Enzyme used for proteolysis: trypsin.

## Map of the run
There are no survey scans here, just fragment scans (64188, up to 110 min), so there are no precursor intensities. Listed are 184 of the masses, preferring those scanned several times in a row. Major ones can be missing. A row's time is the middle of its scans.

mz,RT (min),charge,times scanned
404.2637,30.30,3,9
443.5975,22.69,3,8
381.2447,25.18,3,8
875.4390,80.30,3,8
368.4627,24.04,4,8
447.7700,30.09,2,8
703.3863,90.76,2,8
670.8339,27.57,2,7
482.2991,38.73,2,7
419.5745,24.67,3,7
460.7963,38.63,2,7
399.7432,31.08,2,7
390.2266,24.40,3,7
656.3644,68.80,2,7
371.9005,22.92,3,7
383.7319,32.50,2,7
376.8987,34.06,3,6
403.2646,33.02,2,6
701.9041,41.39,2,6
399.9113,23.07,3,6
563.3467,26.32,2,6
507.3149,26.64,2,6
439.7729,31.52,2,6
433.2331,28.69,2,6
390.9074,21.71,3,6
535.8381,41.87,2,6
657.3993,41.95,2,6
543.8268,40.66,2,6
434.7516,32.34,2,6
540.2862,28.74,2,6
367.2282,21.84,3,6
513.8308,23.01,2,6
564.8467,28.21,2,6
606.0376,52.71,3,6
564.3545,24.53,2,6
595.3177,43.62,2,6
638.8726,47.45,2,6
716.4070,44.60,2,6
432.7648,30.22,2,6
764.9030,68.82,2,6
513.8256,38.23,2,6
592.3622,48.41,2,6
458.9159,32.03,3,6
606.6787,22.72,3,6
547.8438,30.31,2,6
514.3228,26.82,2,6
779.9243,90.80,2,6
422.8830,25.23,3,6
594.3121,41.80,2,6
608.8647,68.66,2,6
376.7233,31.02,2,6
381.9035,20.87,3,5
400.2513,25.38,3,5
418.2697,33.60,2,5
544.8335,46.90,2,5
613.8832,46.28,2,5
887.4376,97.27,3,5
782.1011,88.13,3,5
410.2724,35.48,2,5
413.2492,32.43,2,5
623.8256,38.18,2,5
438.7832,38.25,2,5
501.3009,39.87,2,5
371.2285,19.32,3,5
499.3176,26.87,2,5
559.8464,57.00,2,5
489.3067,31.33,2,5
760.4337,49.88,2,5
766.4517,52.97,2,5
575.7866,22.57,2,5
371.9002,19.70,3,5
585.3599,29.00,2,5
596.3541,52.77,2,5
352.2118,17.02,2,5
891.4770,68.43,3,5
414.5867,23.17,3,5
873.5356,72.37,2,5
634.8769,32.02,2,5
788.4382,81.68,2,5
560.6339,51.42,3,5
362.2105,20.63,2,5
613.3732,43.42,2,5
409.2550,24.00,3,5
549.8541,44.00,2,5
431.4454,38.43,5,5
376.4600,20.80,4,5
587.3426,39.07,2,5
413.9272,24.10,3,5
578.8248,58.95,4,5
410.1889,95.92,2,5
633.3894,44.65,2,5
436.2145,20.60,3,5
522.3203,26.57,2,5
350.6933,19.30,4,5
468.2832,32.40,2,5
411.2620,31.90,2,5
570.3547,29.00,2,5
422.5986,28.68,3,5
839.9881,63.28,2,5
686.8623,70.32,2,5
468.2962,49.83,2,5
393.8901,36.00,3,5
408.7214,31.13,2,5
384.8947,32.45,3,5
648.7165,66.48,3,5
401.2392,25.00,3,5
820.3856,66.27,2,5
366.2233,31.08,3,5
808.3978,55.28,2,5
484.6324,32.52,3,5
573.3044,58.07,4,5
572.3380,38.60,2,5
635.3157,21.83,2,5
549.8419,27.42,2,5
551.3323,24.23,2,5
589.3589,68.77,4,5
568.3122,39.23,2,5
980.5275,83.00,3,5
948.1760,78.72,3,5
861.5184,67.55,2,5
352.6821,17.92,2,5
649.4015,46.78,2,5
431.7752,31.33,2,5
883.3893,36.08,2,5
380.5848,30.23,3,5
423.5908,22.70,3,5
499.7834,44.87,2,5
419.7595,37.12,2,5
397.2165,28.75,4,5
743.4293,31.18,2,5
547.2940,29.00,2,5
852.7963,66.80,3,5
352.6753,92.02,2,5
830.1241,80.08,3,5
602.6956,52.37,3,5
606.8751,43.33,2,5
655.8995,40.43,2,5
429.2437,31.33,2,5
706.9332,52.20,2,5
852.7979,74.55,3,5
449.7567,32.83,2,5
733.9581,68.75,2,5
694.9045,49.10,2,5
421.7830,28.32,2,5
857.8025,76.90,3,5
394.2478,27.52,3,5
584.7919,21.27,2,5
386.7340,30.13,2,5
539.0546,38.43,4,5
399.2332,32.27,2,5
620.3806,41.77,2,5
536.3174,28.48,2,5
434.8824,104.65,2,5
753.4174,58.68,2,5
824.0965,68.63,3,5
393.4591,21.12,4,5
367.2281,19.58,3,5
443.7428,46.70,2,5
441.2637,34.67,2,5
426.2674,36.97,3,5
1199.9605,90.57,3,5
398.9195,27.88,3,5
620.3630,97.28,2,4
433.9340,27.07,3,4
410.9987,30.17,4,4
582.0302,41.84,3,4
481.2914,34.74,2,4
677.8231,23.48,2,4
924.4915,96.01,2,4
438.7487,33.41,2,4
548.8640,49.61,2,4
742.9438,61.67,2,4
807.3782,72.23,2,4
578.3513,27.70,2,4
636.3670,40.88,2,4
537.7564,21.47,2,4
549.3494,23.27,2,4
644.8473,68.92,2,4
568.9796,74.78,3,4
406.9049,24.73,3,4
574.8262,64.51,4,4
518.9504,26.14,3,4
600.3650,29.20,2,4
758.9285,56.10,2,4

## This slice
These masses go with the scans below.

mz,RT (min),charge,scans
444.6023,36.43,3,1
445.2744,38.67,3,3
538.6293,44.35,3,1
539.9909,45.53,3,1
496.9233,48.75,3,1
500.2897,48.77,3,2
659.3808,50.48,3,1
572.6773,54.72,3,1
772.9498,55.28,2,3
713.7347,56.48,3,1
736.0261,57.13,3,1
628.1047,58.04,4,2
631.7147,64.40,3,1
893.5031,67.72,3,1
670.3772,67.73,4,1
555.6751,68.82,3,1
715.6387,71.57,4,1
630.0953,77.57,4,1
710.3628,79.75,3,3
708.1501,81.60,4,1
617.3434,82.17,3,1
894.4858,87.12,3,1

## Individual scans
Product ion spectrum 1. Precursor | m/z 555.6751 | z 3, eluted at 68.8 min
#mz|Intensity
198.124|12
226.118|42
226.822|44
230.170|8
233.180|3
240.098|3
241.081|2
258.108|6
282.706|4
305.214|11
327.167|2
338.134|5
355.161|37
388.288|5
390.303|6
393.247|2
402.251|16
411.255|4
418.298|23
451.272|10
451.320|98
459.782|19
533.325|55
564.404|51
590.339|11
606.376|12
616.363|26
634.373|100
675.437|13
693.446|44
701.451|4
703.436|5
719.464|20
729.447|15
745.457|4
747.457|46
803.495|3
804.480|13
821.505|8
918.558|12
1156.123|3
Best hit: [+304.2071]-IDTIPQEIK[+304.2071] (confidence 0.99)
Identified fragments:
451.32 → y1 +K[+304.2071]
564.40 → y2 +I
282.71 → y2++
693.45 → y3 +E
821.51 → y4 +Q
411.26 → y4++
918.56 → y5 +P
459.78 → y5++
418.30 → b1 +[+304.2071]-I
533.33 → b2 +D
634.37 → b3 +T
747.46 → b4 +I
675.44 → y3-H2O
803.50 → y4-H2O
804.48 → y4-NH3
402.25 → y4-H2O++
451.27 → y5-NH3++
616.36 → b3-H2O
729.45 → b4-H2O
390.30 → a1
606.38 → a3
719.46 → a4
198.12 → int. PQ-CO
226.12 → int. PQ
240.10 → int. QE-H2O
258.11 → int. QE
355.16 → int. PQE
305.21 → intact tag

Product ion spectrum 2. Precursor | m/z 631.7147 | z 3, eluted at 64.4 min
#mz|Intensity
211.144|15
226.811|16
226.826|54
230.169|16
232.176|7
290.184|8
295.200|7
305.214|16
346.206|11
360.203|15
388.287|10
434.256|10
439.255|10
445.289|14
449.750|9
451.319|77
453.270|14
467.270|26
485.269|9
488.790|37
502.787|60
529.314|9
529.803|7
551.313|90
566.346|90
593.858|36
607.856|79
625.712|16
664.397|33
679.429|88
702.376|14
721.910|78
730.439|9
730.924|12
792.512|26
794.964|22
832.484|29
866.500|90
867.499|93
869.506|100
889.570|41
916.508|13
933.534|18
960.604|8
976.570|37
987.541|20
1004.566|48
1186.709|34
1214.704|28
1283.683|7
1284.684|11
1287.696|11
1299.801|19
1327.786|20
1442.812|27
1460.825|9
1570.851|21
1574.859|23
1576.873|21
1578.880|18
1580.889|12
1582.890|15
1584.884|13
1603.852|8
Best hit: [+304.2071]-ERELTAPILDK[+304.2071] (confidence 0.99)
Identified fragments:
451.32 → y1 +K[+304.2071]
566.35 → y2 +D
679.43 → y3 +L
792.51 → y4 +I
889.57 → y5 +P
445.29 → y5++
960.60 → y6 +A
730.44 → y10++
434.26 → b1 +[+304.2071]-E
360.20 → b3++ +RE
832.48 → b4 +L
933.53 → b5 +T
467.27 → b5++
1004.57 → b6 +A
502.79 → b6++
551.31 → b7++ +P
1214.70 → b8 +I
607.86 → b8++
1327.79 → b9 +L
664.40 → b9++
1442.81 → b10 +D
721.91 → b10++
702.38 → b3-NH3
916.51 → b5-NH3
987.54 → b6-NH3
976.57 → a6
1186.71 → a8
1299.80 → a9
625.71 → p-H2O+++
211.14 → int. PI
439.26 → int. PILD
305.21 → intact tag

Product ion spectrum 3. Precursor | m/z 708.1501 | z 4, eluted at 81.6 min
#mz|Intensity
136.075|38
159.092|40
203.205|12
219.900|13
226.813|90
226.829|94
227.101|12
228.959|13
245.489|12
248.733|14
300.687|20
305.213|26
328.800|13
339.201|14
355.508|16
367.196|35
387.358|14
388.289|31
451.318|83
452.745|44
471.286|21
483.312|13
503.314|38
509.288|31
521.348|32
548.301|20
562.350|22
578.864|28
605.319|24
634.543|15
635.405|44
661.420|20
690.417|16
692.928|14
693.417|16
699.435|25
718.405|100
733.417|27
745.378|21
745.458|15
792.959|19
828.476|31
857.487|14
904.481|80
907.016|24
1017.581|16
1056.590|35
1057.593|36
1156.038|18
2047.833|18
Best hit: [+304.2071]-ENGLWIVEAEDIDTGK[+304.2071]K[+304.2071] (confidence 0.99)
Identified fragments:
451.32 → y1 +K[+304.2071]
521.35 → y4++ +TGK[+304.2071]
578.86 → y5++ +D
635.41 → y6++ +I
692.93 → y7++ +D
792.96 → y9++ +AE
857.49 → y10++ +E
907.02 → y11++ +V
1056.59 → y13++ +WI
548.30 → b2 +[+304.2071]-EN
605.32 → b3 +G
718.41 → b4 +L
904.48 → b5 +W
1017.58 → b6 +I
159.09 → immonium W
305.21 → intact tag

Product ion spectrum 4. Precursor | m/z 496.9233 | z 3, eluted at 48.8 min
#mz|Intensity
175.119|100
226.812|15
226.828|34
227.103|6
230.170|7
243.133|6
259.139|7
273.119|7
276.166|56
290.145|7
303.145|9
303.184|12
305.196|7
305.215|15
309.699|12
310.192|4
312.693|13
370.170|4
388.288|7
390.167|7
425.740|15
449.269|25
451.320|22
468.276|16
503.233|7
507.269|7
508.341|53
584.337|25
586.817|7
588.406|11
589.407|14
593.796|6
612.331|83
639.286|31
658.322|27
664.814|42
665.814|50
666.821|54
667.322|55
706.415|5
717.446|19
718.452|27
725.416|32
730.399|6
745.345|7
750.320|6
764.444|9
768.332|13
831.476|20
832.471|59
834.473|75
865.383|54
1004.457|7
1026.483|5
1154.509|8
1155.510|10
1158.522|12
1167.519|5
Best hit: [+304.2071]-YRPEYWDR (confidence 0.99)
Identified fragments:
175.12 → y1 +R
290.15 → y2 +D
639.29 → y4 +YW
768.33 → y5 +E
865.38 → y6 +P
468.28 → b1 +[+304.2071]-Y
312.69 → b2++ +R
425.74 → b4++ +PE
507.27 → b5++ +Y
273.12 → y2-NH3
750.32 → y5-H2O
1004.46 → y7-NH3
832.47 → b4-H2O
390.17 → int. PEY
305.22 → intact tag

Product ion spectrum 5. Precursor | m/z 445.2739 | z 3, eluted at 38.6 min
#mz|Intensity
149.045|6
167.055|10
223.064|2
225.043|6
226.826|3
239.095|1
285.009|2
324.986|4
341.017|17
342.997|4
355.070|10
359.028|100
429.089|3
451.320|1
Best hit: [+304.2071]-DAIHAAK[+304.2071] (confidence 0.60)
Identified fragments:
451.32 → y1 +K[+304.2071]

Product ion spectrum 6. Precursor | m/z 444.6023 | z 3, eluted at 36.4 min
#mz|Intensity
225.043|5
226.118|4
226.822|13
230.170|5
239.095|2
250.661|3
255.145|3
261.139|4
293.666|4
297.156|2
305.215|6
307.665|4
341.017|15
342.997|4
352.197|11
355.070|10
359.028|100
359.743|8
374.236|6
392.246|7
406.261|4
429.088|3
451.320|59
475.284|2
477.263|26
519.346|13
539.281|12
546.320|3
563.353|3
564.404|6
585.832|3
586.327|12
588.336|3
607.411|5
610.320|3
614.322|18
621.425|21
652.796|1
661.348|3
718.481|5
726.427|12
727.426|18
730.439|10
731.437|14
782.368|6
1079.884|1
Best hit: [+304.2071]-GDHPGIK[+304.2071] (confidence 0.98)
Identified fragments:
451.32 → y1 +K[+304.2071]
564.40 → y2 +I
621.43 → y3 +G
718.48 → y4 +P
359.74 → y4++
477.26 → b2 +[+304.2071]-GD
614.32 → b3 +H
307.67 → b3++
586.33 → a3
305.22 → intact tag

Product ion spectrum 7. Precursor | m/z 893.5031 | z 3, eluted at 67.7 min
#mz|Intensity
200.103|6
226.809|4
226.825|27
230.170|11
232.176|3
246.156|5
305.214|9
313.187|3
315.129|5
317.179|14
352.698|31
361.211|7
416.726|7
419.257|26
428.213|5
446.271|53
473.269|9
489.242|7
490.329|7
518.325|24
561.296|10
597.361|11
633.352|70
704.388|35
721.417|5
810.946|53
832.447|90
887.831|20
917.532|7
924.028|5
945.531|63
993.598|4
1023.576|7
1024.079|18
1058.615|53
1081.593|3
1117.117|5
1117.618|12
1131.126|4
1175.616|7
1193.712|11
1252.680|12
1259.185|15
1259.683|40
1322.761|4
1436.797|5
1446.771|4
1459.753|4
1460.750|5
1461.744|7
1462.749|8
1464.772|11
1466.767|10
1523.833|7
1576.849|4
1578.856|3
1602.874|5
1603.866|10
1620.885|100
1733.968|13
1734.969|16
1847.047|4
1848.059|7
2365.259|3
Best hit: [+304.2071]-NVDAQLLPSNESLK[+304.2071]DTVAR (confidence 0.99)
Identified fragments:
246.16 → y2 +AR
446.27 → y4 +TV
561.30 → y5 +D
993.60 → y6 +K[+304.2071]
1193.71 → y8 +SL
597.36 → y8++
1322.76 → y9 +E
1436.80 → y10 +N
1523.83 → y11 +S
1620.89 → y12 +P
810.95 → y12++
1733.97 → y13 +L
1847.05 → y14 +L
924.03 → y14++
1023.58 → y16++ +AQ
419.26 → b1 +[+304.2071]-N
518.33 → b2 +V
633.35 → b3 +D
704.39 → b4 +A
832.45 → b5 +Q
945.53 → b6 +L
1058.62 → b7 +L
1117.12 → b15++
1602.87 → y12-H2O
1603.87 → y12-NH3
490.33 → a2
917.53 → a6
887.83 → p-NH3+++
200.10 → int. AQ
313.19 → int. AQL
315.13 → int. DAQ
428.21 → int. DAQL
305.21 → intact tag
1024.08 → y16++ isotope
1117.62 → b15++ isotope
1734.97 → y13 isotope
1848.06 → y14 isotope

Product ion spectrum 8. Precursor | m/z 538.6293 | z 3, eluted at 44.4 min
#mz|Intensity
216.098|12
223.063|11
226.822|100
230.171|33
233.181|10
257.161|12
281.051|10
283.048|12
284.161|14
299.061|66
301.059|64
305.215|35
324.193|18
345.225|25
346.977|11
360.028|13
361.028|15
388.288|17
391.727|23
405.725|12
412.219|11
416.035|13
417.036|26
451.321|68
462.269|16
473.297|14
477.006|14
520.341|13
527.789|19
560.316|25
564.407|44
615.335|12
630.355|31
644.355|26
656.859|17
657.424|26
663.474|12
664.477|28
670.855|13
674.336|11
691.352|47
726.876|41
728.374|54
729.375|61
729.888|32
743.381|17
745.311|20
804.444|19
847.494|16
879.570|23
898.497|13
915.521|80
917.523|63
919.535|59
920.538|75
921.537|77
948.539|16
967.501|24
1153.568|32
Best hit: [+304.2071]-RGEYIMTGQVR (confidence 0.99)
Identified fragments:
560.32 → y5
691.35 → y6 +M
804.44 → y7 +I
967.50 → y8 +Y
1153.57 → y10 +GE
324.19 → b3++ +[+304.2071]-RGE
405.73 → b4++ +Y
462.27 → b5++ +I
527.79 → b6++ +M
670.86 → b9++ +TGQ
257.16 → y2-NH3
674.34 → y6-NH3
630.36 → b3-NH3
305.22 → intact tag

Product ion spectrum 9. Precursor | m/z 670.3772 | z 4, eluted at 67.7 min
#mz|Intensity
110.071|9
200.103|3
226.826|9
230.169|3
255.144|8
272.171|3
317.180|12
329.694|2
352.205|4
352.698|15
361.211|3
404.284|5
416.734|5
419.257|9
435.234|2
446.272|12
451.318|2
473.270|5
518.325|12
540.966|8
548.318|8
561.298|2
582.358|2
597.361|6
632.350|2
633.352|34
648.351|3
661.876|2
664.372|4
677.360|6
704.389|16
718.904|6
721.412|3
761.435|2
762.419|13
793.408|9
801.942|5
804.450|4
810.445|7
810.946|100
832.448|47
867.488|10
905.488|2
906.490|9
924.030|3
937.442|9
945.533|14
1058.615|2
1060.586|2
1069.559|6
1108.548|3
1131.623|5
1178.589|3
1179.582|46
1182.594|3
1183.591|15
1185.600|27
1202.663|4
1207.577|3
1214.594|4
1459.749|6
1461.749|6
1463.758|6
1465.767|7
Same neutral mass as scan 7, in a different charge state and at about the same time. The peaks in common include scan 7's b5, b6, b7, y4, y5, y8++, y12++ and y14++.
Best hit: [+304.2071]-NVDAQLLPSNESLK[+304.2071]DTVAR (confidence 0.99)
Identified fragments:
446.27 → y4
561.30 → y5 +D
597.36 → y8++ +SLK[+304.2071]
718.90 → y10++ +NE
762.42 → y11++ +S
810.95 → y12++ +P
540.97 → y12+++
867.49 → y13++ +L
924.03 → y14++ +L
419.26 → b1 +[+304.2071]-N
518.33 → b2 +V
633.35 → b3 +D
704.39 → b4 +A
832.45 → b5 +Q
945.53 → b6 +L
1058.62 → b7 +L
801.94 → y12-H2O++
804.45 → a5
200.10 → int. AQ
Likely co-fragmented peptide: [+304.2071]-VMEELYPR [z=2] - y2 272.17, y3 435.23, y4 548.32, y5 677.36, b4 793.41, b5 906.49, y7 937.44, b6 1069.56

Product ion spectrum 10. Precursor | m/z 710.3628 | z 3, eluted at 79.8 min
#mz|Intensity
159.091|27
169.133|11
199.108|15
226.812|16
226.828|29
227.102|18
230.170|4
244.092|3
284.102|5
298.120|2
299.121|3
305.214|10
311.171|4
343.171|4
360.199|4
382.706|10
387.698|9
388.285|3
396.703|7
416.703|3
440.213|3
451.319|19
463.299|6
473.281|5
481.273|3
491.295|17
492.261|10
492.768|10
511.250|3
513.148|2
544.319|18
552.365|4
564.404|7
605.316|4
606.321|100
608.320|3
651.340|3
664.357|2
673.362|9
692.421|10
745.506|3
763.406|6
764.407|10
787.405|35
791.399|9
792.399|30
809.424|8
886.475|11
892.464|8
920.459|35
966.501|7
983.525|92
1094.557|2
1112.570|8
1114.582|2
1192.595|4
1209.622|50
Best hit: [+304.2071]-WDWQPEPVNEALNAR (confidence 0.99)
Identified fragments:
360.20 → y3 +NAR
473.28 → y4 +L
544.32 → y5 +A
673.36 → y6 +E
787.41 → y7 +N
886.48 → y8 +V
983.53 → y9 +P
1112.57 → y10 +E
1209.62 → y11 +P
605.32 → y11++
491.30 → b1 +[+304.2071]-W
606.32 → b2 +D
792.40 → b3 +W
920.46 → b4 +Q
343.17 → y3-NH3
966.50 → y9-NH3
1094.56 → y10-H2O
1192.60 → y11-NH3
463.30 → a1
764.41 → a3
892.46 → a4
199.11 → int. PE-CO
227.10 → int. PE
244.09 → int. NE
311.17 → int. PVN
440.21 → int. EPVN
511.25 → int. PVNEA
159.09 → immonium W
305.21 → intact tag

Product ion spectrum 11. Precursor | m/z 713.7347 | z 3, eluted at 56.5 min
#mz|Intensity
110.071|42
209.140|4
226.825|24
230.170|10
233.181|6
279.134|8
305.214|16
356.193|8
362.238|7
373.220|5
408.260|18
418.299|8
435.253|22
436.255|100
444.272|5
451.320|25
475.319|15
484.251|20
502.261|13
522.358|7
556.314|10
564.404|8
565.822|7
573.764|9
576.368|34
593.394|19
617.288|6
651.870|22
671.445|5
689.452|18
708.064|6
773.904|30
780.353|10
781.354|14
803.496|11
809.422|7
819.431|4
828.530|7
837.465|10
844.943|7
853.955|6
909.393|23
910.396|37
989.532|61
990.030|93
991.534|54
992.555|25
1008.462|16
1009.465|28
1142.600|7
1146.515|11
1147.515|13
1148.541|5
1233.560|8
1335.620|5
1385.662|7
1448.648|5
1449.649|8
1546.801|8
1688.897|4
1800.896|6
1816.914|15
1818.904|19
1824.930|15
Best hit: [+304.2071]-LTGIRVENDEDAAK[+304.2071] (confidence 0.95)
Identified fragments:
451.32 → y1 +K[+304.2071]
522.36 → y2 +A
593.39 → y3 +A
837.47 → y5 +ED
418.30 → b1 +[+304.2071]-L
576.37 → b3 +TG
689.45 → b4 +I
651.87 → b9++
1546.80 → b11 +ED
773.90 → b11++
809.42 → b12++ +A
844.94 → b13++ +A
671.45 → b4-H2O
828.53 → b5-NH3
708.06 → p-NH3+++
305.21 → intact tag

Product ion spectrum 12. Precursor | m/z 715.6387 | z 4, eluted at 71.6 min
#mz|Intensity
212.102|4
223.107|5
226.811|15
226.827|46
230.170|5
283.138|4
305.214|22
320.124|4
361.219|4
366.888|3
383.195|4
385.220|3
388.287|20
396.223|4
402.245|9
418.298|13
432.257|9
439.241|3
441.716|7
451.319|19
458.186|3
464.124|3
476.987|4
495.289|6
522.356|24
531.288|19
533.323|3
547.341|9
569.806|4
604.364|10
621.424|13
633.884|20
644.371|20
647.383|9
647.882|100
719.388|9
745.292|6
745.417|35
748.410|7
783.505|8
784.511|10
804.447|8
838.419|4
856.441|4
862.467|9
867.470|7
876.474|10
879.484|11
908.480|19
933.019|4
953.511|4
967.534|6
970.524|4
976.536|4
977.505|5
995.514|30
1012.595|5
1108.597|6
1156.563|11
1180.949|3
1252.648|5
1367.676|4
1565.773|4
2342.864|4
Best hit: [+304.2071]-IEGSGNK[+304.2071]PTN[+0.9840]GSLSYTLENLR (confidence 0.99)
Identified fragments:
402.25 → y3 +NLR
531.29 → y4 +E
644.37 → y5 +L
745.42 → y6 +T
908.48 → y7 +Y
995.51 → y8 +S
1108.60 → y9 +L
1252.65 → y11 +GS
1367.68 → y12 +N[+0.9840]
1565.77 → y14 +PT
418.30 → b1 +[+304.2071]-I
547.34 → b2 +E
604.36 → b3 +G
748.41 → b5 +SG
862.47 → b6 +N
647.88 → b7++ +K[+304.2071]
804.45 → b10++ +PTN[+0.9840]
876.47 → b12++ +GS
933.02 → b13++ +L
976.54 → b14++ +S
385.22 → y3-NH3
977.51 → y8-H2O
867.47 → b12-H2O++
967.53 → b14-H2O++
458.19 → int. PTN[+0.9840]GS
305.21 → intact tag

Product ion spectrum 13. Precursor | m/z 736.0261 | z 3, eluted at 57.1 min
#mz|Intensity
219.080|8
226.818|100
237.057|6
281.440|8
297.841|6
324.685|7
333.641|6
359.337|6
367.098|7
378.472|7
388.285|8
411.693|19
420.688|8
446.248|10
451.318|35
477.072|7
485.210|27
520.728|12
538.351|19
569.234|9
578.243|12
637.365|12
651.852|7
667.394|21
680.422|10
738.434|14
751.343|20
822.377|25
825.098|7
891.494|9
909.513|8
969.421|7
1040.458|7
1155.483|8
Best hit: [+304.2071]-DSEDAM[+15.9949]ADLEAAESK[+304.2071] (confidence 0.99)
Identified fragments:
451.32 → y1 +K[+304.2071]
538.35 → y2 +S
667.39 → y3 +E
738.43 → y4 +A
751.34 → b4
822.38 → b5 +A
969.42 → b6 +M[+15.9949]
1040.46 → b7 +A
1155.48 → b8 +D

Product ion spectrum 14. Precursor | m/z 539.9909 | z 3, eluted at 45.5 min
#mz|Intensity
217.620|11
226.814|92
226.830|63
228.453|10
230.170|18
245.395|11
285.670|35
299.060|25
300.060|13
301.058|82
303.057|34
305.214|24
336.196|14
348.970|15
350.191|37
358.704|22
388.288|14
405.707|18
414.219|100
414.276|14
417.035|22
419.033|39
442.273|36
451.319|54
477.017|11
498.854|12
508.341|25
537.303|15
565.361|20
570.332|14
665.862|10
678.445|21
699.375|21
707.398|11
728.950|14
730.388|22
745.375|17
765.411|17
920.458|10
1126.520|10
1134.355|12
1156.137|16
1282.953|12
Best hit: [+304.2071]-HQEQLLNK[+304.2071] (confidence 0.99)
Identified fragments:
451.32 → y1 +K[+304.2071]
565.36 → y2 +N
678.45 → y3 +L
442.27 → b1 +[+304.2071]-H
570.33 → b2 +Q
285.67 → b2++
699.38 → b3 +E
350.19 → b3++
414.22 → b4++ +Q
405.71 → b4-NH3++
414.28 → a1
305.21 → intact tag

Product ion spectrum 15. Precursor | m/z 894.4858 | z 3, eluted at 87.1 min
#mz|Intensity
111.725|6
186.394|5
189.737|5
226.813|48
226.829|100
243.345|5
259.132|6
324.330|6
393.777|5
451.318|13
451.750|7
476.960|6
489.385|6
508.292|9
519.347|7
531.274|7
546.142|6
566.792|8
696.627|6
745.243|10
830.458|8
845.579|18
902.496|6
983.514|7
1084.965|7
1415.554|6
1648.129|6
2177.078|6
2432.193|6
Best hit: unidentified

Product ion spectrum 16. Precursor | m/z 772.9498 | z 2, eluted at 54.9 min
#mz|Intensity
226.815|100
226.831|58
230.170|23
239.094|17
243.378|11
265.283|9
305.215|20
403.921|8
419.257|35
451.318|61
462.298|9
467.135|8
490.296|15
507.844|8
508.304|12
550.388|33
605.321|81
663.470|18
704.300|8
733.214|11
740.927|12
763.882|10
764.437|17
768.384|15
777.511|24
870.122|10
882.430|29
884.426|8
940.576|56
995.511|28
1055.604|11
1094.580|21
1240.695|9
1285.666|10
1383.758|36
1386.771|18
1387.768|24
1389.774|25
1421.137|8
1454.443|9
Best hit: [+304.2071]-NAN[+0.9840]YNIVK[+304.2071] (confidence 0.99)
Identified fragments:
451.32 → y1 +K[+304.2071]
550.39 → y2 +V
663.47 → y3 +I
777.51 → y4 +N
940.58 → y5 +Y
1055.60 → y6 +N[+0.9840]
419.26 → b1 +[+304.2071]-N
490.30 → b2 +A
605.32 → b3 +N[+0.9840]
768.38 → b4 +Y
882.43 → b5 +N
995.51 → b6 +I
1094.58 → b7 +V
462.30 → a2
764.44 → p-NH3++
305.22 → intact tag

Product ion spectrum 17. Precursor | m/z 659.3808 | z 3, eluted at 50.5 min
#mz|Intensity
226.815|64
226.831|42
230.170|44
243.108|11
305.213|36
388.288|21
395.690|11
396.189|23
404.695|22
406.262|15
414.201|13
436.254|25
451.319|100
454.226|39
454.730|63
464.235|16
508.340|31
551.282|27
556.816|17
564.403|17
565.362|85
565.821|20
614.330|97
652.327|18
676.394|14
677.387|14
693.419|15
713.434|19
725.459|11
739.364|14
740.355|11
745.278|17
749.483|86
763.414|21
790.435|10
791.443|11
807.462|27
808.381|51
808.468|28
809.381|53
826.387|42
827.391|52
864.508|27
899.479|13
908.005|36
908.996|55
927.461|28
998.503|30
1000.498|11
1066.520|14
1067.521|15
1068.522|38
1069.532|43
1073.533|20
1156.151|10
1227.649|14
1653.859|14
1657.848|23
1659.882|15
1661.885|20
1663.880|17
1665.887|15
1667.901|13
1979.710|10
Best hit: [+304.2071]-MDK[+304.2071]EN[+0.9840]NALK[+304.2071] (confidence 0.99)
Identified fragments:
451.32 → y1 +K[+304.2071]
564.40 → y2 +L
749.48 → y4 +NA
864.51 → y5 +N[+0.9840]
713.43 → y7++ +K[+304.2071]E
436.25 → b1 +[+304.2071]-M
551.28 → b2 +D
556.82 → b4++ +K[+304.2071]E
1227.65 → b5 +N[+0.9840]
614.33 → b5++
763.41 → b8++ +NAL
414.20 → int. N[+0.9840]NAL
305.21 → intact tag

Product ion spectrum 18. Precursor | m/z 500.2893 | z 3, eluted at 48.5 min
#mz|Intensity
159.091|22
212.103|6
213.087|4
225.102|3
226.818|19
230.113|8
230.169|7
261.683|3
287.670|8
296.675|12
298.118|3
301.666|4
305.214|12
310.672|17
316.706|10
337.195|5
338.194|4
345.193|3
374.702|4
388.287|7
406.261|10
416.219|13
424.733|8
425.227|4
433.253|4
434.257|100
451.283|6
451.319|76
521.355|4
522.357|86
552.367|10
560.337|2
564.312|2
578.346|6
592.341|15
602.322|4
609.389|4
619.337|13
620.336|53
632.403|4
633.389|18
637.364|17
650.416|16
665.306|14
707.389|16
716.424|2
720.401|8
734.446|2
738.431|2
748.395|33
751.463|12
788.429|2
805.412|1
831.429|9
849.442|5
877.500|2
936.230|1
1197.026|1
Best hit: [+304.2071]-EWQTQAK[+304.2071] (confidence 0.99)
Identified fragments:
451.32 → y1 +K[+304.2071]
522.36 → y2 +A
261.68 → y2++
650.42 → y3 +Q
751.46 → y4 +T
434.26 → b1 +[+304.2071]-E
620.34 → b2 +W
748.40 → b3 +Q
849.44 → b4 +T
632.40 → y3-H2O
633.39 → y3-NH3
602.32 → b2-H2O
831.43 → b4-H2O
406.26 → a1
592.34 → a2
720.40 → a3
212.10 → int. QT-H2O
230.11 → int. QT
159.09 → immonium W
305.21 → intact tag

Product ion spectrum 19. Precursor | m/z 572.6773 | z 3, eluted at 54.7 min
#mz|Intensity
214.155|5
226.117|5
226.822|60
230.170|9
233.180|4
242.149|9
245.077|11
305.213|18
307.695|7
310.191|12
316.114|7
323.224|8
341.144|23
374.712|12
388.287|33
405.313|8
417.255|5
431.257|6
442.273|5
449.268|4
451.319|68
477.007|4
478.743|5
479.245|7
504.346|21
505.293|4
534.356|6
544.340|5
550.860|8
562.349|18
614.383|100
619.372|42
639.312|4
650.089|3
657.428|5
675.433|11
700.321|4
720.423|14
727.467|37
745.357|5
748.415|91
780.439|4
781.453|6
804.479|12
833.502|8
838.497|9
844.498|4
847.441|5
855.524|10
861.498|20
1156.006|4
Best hit: K[+304.2071]ADEIQIYK[+304.2071] (confidence 0.95)
Identified fragments:
451.32 → y1 +K[+304.2071]
614.38 → y2 +Y
307.70 → y2++
727.47 → y3 +I
855.52 → y4 +Q
504.35 → b2 +K[+304.2071]A
619.37 → b3 +D
310.19 → b3++
748.42 → b4 +E
374.71 → b4++
861.50 → b5 +I
431.26 → b5++
838.50 → y4-NH3
405.31 → a1
720.42 → a4
833.50 → a5
214.16 → int. IQ-CO
242.15 → int. IQ
245.08 → int. DE
316.11 → int. ADE
305.21 → intact tag

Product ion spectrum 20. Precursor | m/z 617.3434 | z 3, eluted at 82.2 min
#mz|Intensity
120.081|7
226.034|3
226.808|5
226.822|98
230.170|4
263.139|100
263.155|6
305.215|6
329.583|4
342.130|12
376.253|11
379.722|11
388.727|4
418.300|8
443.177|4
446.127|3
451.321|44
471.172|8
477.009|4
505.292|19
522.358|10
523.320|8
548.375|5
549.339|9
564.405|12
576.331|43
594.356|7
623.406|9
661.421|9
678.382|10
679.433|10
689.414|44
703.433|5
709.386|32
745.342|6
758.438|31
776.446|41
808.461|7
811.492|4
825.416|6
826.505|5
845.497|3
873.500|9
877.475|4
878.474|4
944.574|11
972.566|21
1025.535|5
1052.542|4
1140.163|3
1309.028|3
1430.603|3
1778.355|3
Best hit: [+304.2071]-AFADVSEFDIK[+304.2071] (confidence 0.99)
Identified fragments:
451.32 → y1 +K[+304.2071]
564.41 → y2 +I
679.43 → y3 +D
826.51 → y4 +F
376.25 → b1 +[+304.2071]-A
523.32 → b2 +F
594.36 → b3 +A
709.39 → b4 +D
808.46 → b5 +V
661.42 → y3-H2O
877.48 → b6-H2O
120.08 → immonium F
305.22 → intact tag
Likely co-fragmented peptide: [+304.2071]-IMEM[+15.9949]LNIPEDEPITAK[+304.2071] [z=4] - y2 522.36, b2 549.34, y3 623.41, b3 678.38, b4 825.42, b6 1052.54

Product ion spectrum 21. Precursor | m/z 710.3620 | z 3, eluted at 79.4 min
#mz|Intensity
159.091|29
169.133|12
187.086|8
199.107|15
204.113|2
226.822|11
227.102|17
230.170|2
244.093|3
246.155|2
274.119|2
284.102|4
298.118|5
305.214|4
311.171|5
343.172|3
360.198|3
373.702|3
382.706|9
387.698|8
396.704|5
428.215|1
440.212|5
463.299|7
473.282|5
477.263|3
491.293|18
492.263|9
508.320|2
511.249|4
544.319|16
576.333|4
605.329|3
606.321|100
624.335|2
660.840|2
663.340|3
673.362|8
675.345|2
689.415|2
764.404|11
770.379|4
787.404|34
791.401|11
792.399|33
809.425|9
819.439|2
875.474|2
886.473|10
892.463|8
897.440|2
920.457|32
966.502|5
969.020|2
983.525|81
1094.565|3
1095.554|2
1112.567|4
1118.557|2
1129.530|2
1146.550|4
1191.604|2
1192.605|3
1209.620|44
The same precursor as scan 10 and at about the same time. Shared peaks include scan 10's y4, y5, y6, y7, y8, y9, y10 and y11.
Best hit: [+304.2071]-WDWQPEPVNEALNAR (confidence 0.99)
Identified fragments:
246.16 → y2 +AR
360.20 → y3 +N
473.28 → y4 +L
544.32 → y5 +A
673.36 → y6 +E
787.40 → y7 +N
886.47 → y8 +V
983.53 → y9 +P
492.26 → y9++
1112.57 → y10 +E
1209.62 → y11 +P
491.29 → b1 +[+304.2071]-W
606.32 → b2 +D
792.40 → b3 +W
920.46 → b4 +Q
1146.55 → b6 +PE
343.17 → y3-NH3
770.38 → y7-NH3
966.50 → y9-NH3
1094.57 → y10-H2O
1191.60 → y11-H2O
1129.53 → b6-NH3
463.30 → a1
764.40 → a3
892.46 → a4
1118.56 → a6
199.11 → int. PE-CO
227.10 → int. PE
244.09 → int. NE
311.17 → int. PVN
428.22 → int. NEAL
440.21 → int. EPVN
511.25 → int. PVNEA
624.34 → int. PVNEAL
159.09 → immonium W
305.21 → intact tag

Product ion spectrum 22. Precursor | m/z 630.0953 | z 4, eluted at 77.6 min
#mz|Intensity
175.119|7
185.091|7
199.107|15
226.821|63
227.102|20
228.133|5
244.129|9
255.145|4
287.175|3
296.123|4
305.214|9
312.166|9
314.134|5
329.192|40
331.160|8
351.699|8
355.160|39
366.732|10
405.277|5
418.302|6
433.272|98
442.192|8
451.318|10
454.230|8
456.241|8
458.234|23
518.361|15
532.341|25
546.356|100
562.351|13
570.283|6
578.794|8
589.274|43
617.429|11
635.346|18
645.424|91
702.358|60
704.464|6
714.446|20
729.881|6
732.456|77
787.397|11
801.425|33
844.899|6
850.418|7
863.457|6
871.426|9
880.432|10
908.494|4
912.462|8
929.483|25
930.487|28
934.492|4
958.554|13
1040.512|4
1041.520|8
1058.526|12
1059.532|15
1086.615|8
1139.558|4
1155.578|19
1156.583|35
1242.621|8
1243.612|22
Best hit: [+304.2071]-LNLLADDSLADRVDEIRER (confidence 0.99)
Identified fragments:
175.12 → y1 +R
287.18 → y4++ +IRE
351.70 → y5++ +E
729.88 → y12++
787.40 → y13++ +D
844.90 → y14++ +D
880.43 → y15++ +A
418.30 → b1 +[+304.2071]-L
532.34 → b2 +N
645.42 → b3 +L
908.49 → b14++
871.43 → y15-H2O++
1041.52 → y18-H2O++
617.43 → a3
305.21 → intact tag
Likely co-fragmented peptide: [+304.2071]-QIVSPEQVLMEGPR [z=3] - y3 329.19, y4 458.23, b2 546.36, y5 589.27, y6 702.36, b4 732.46, y7 801.43, y8 929.48, b6 958.55, y9 1058.53, b7 1086.62, y10 1155.58, y11 1242.62

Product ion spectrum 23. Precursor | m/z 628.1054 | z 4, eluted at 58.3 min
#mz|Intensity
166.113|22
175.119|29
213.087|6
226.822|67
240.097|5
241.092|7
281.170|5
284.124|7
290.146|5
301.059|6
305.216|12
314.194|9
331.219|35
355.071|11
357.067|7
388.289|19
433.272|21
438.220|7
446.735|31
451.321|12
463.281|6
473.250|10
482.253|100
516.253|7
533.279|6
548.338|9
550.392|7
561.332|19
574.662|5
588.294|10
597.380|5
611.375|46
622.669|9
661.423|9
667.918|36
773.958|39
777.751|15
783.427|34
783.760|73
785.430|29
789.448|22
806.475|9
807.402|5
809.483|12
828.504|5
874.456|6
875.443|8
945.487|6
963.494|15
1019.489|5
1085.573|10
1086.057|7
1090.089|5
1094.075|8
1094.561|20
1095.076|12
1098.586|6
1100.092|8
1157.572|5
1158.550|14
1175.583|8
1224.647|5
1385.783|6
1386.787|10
Best hit: [+304.2071]-QQLDK[+304.2071]LPDAPYVSDRR (confidence 0.99)
Identified fragments:
175.12 → y1 +R
331.22 → y2 +R
166.11 → y2++
533.28 → y4 +SD
446.74 → y7++ +PYV
963.49 → y8 +A
482.25 → y8++
1175.58 → y10 +PD
588.29 → y10++
433.27 → b1 +[+304.2071]-Q
561.33 → b2 +Q
789.45 → b4 +LD
611.38 → b5++ +K[+304.2071]
667.92 → b6++ +L
773.96 → b8++ +PD
809.48 → b9++ +A
1090.09 → b14++
314.19 → y2-NH3
516.25 → y4-NH3
874.46 → y7-H2O
875.44 → y7-NH3
438.22 → y7-NH3++
945.49 → y8-H2O
473.25 → y8-H2O++
1157.57 → y10-H2O
1158.55 → y10-NH3
213.09 → int. PD
284.12 → int. PDA
548.34 → int. DK[+304.2071]
661.42 → int. LDK[+304.2071]
305.22 → intact tag

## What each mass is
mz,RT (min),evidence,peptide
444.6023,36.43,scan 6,[+304.2071]-GDHPGIK[+304.2071]
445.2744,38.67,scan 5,[+304.2071]-DAIHAAK[+304.2071] (uncertain)
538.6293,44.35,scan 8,[+304.2071]-RGEYIMTGQVR
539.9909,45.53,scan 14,[+304.2071]-HQEQLLNK[+304.2071]
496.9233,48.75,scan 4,[+304.2071]-YRPEYWDR
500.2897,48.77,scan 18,[+304.2071]-EWQTQAK[+304.2071]
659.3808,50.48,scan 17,[+304.2071]-MDK[+304.2071]EN[+0.9840]NALK[+304.2071]
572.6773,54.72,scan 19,K[+304.2071]ADEIQIYK[+304.2071]
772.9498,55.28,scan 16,[+304.2071]-NAN[+0.9840]YNIVK[+304.2071]
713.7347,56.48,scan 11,[+304.2071]-LTGIRVENDEDAAK[+304.2071]
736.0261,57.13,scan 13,[+304.2071]-DSEDAM[+15.9949]ADLEAAESK[+304.2071]
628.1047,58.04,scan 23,[+304.2071]-QQLDK[+304.2071]LPDAPYVSDRR
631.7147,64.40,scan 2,[+304.2071]-ERELTAPILDK[+304.2071]
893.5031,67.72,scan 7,[+304.2071]-NVDAQLLPSNESLK[+304.2071]DTVAR
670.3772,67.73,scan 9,[+304.2071]-NVDAQLLPSNESLK[+304.2071]DTVAR
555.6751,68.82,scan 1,[+304.2071]-IDTIPQEIK[+304.2071]
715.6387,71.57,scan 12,[+304.2071]-IEGSGNK[+304.2071]PTN[+0.9840]GSLSYTLENLR
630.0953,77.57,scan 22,[+304.2071]-LNLLADDSLADRVDEIRER
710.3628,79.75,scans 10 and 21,[+304.2071]-WDWQPEPVNEALNAR
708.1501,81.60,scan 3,[+304.2071]-ENGLWIVEAEDIDTGK[+304.2071]K[+304.2071]
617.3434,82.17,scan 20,[+304.2071]-AFADVSEFDIK[+304.2071]
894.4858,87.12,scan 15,unknown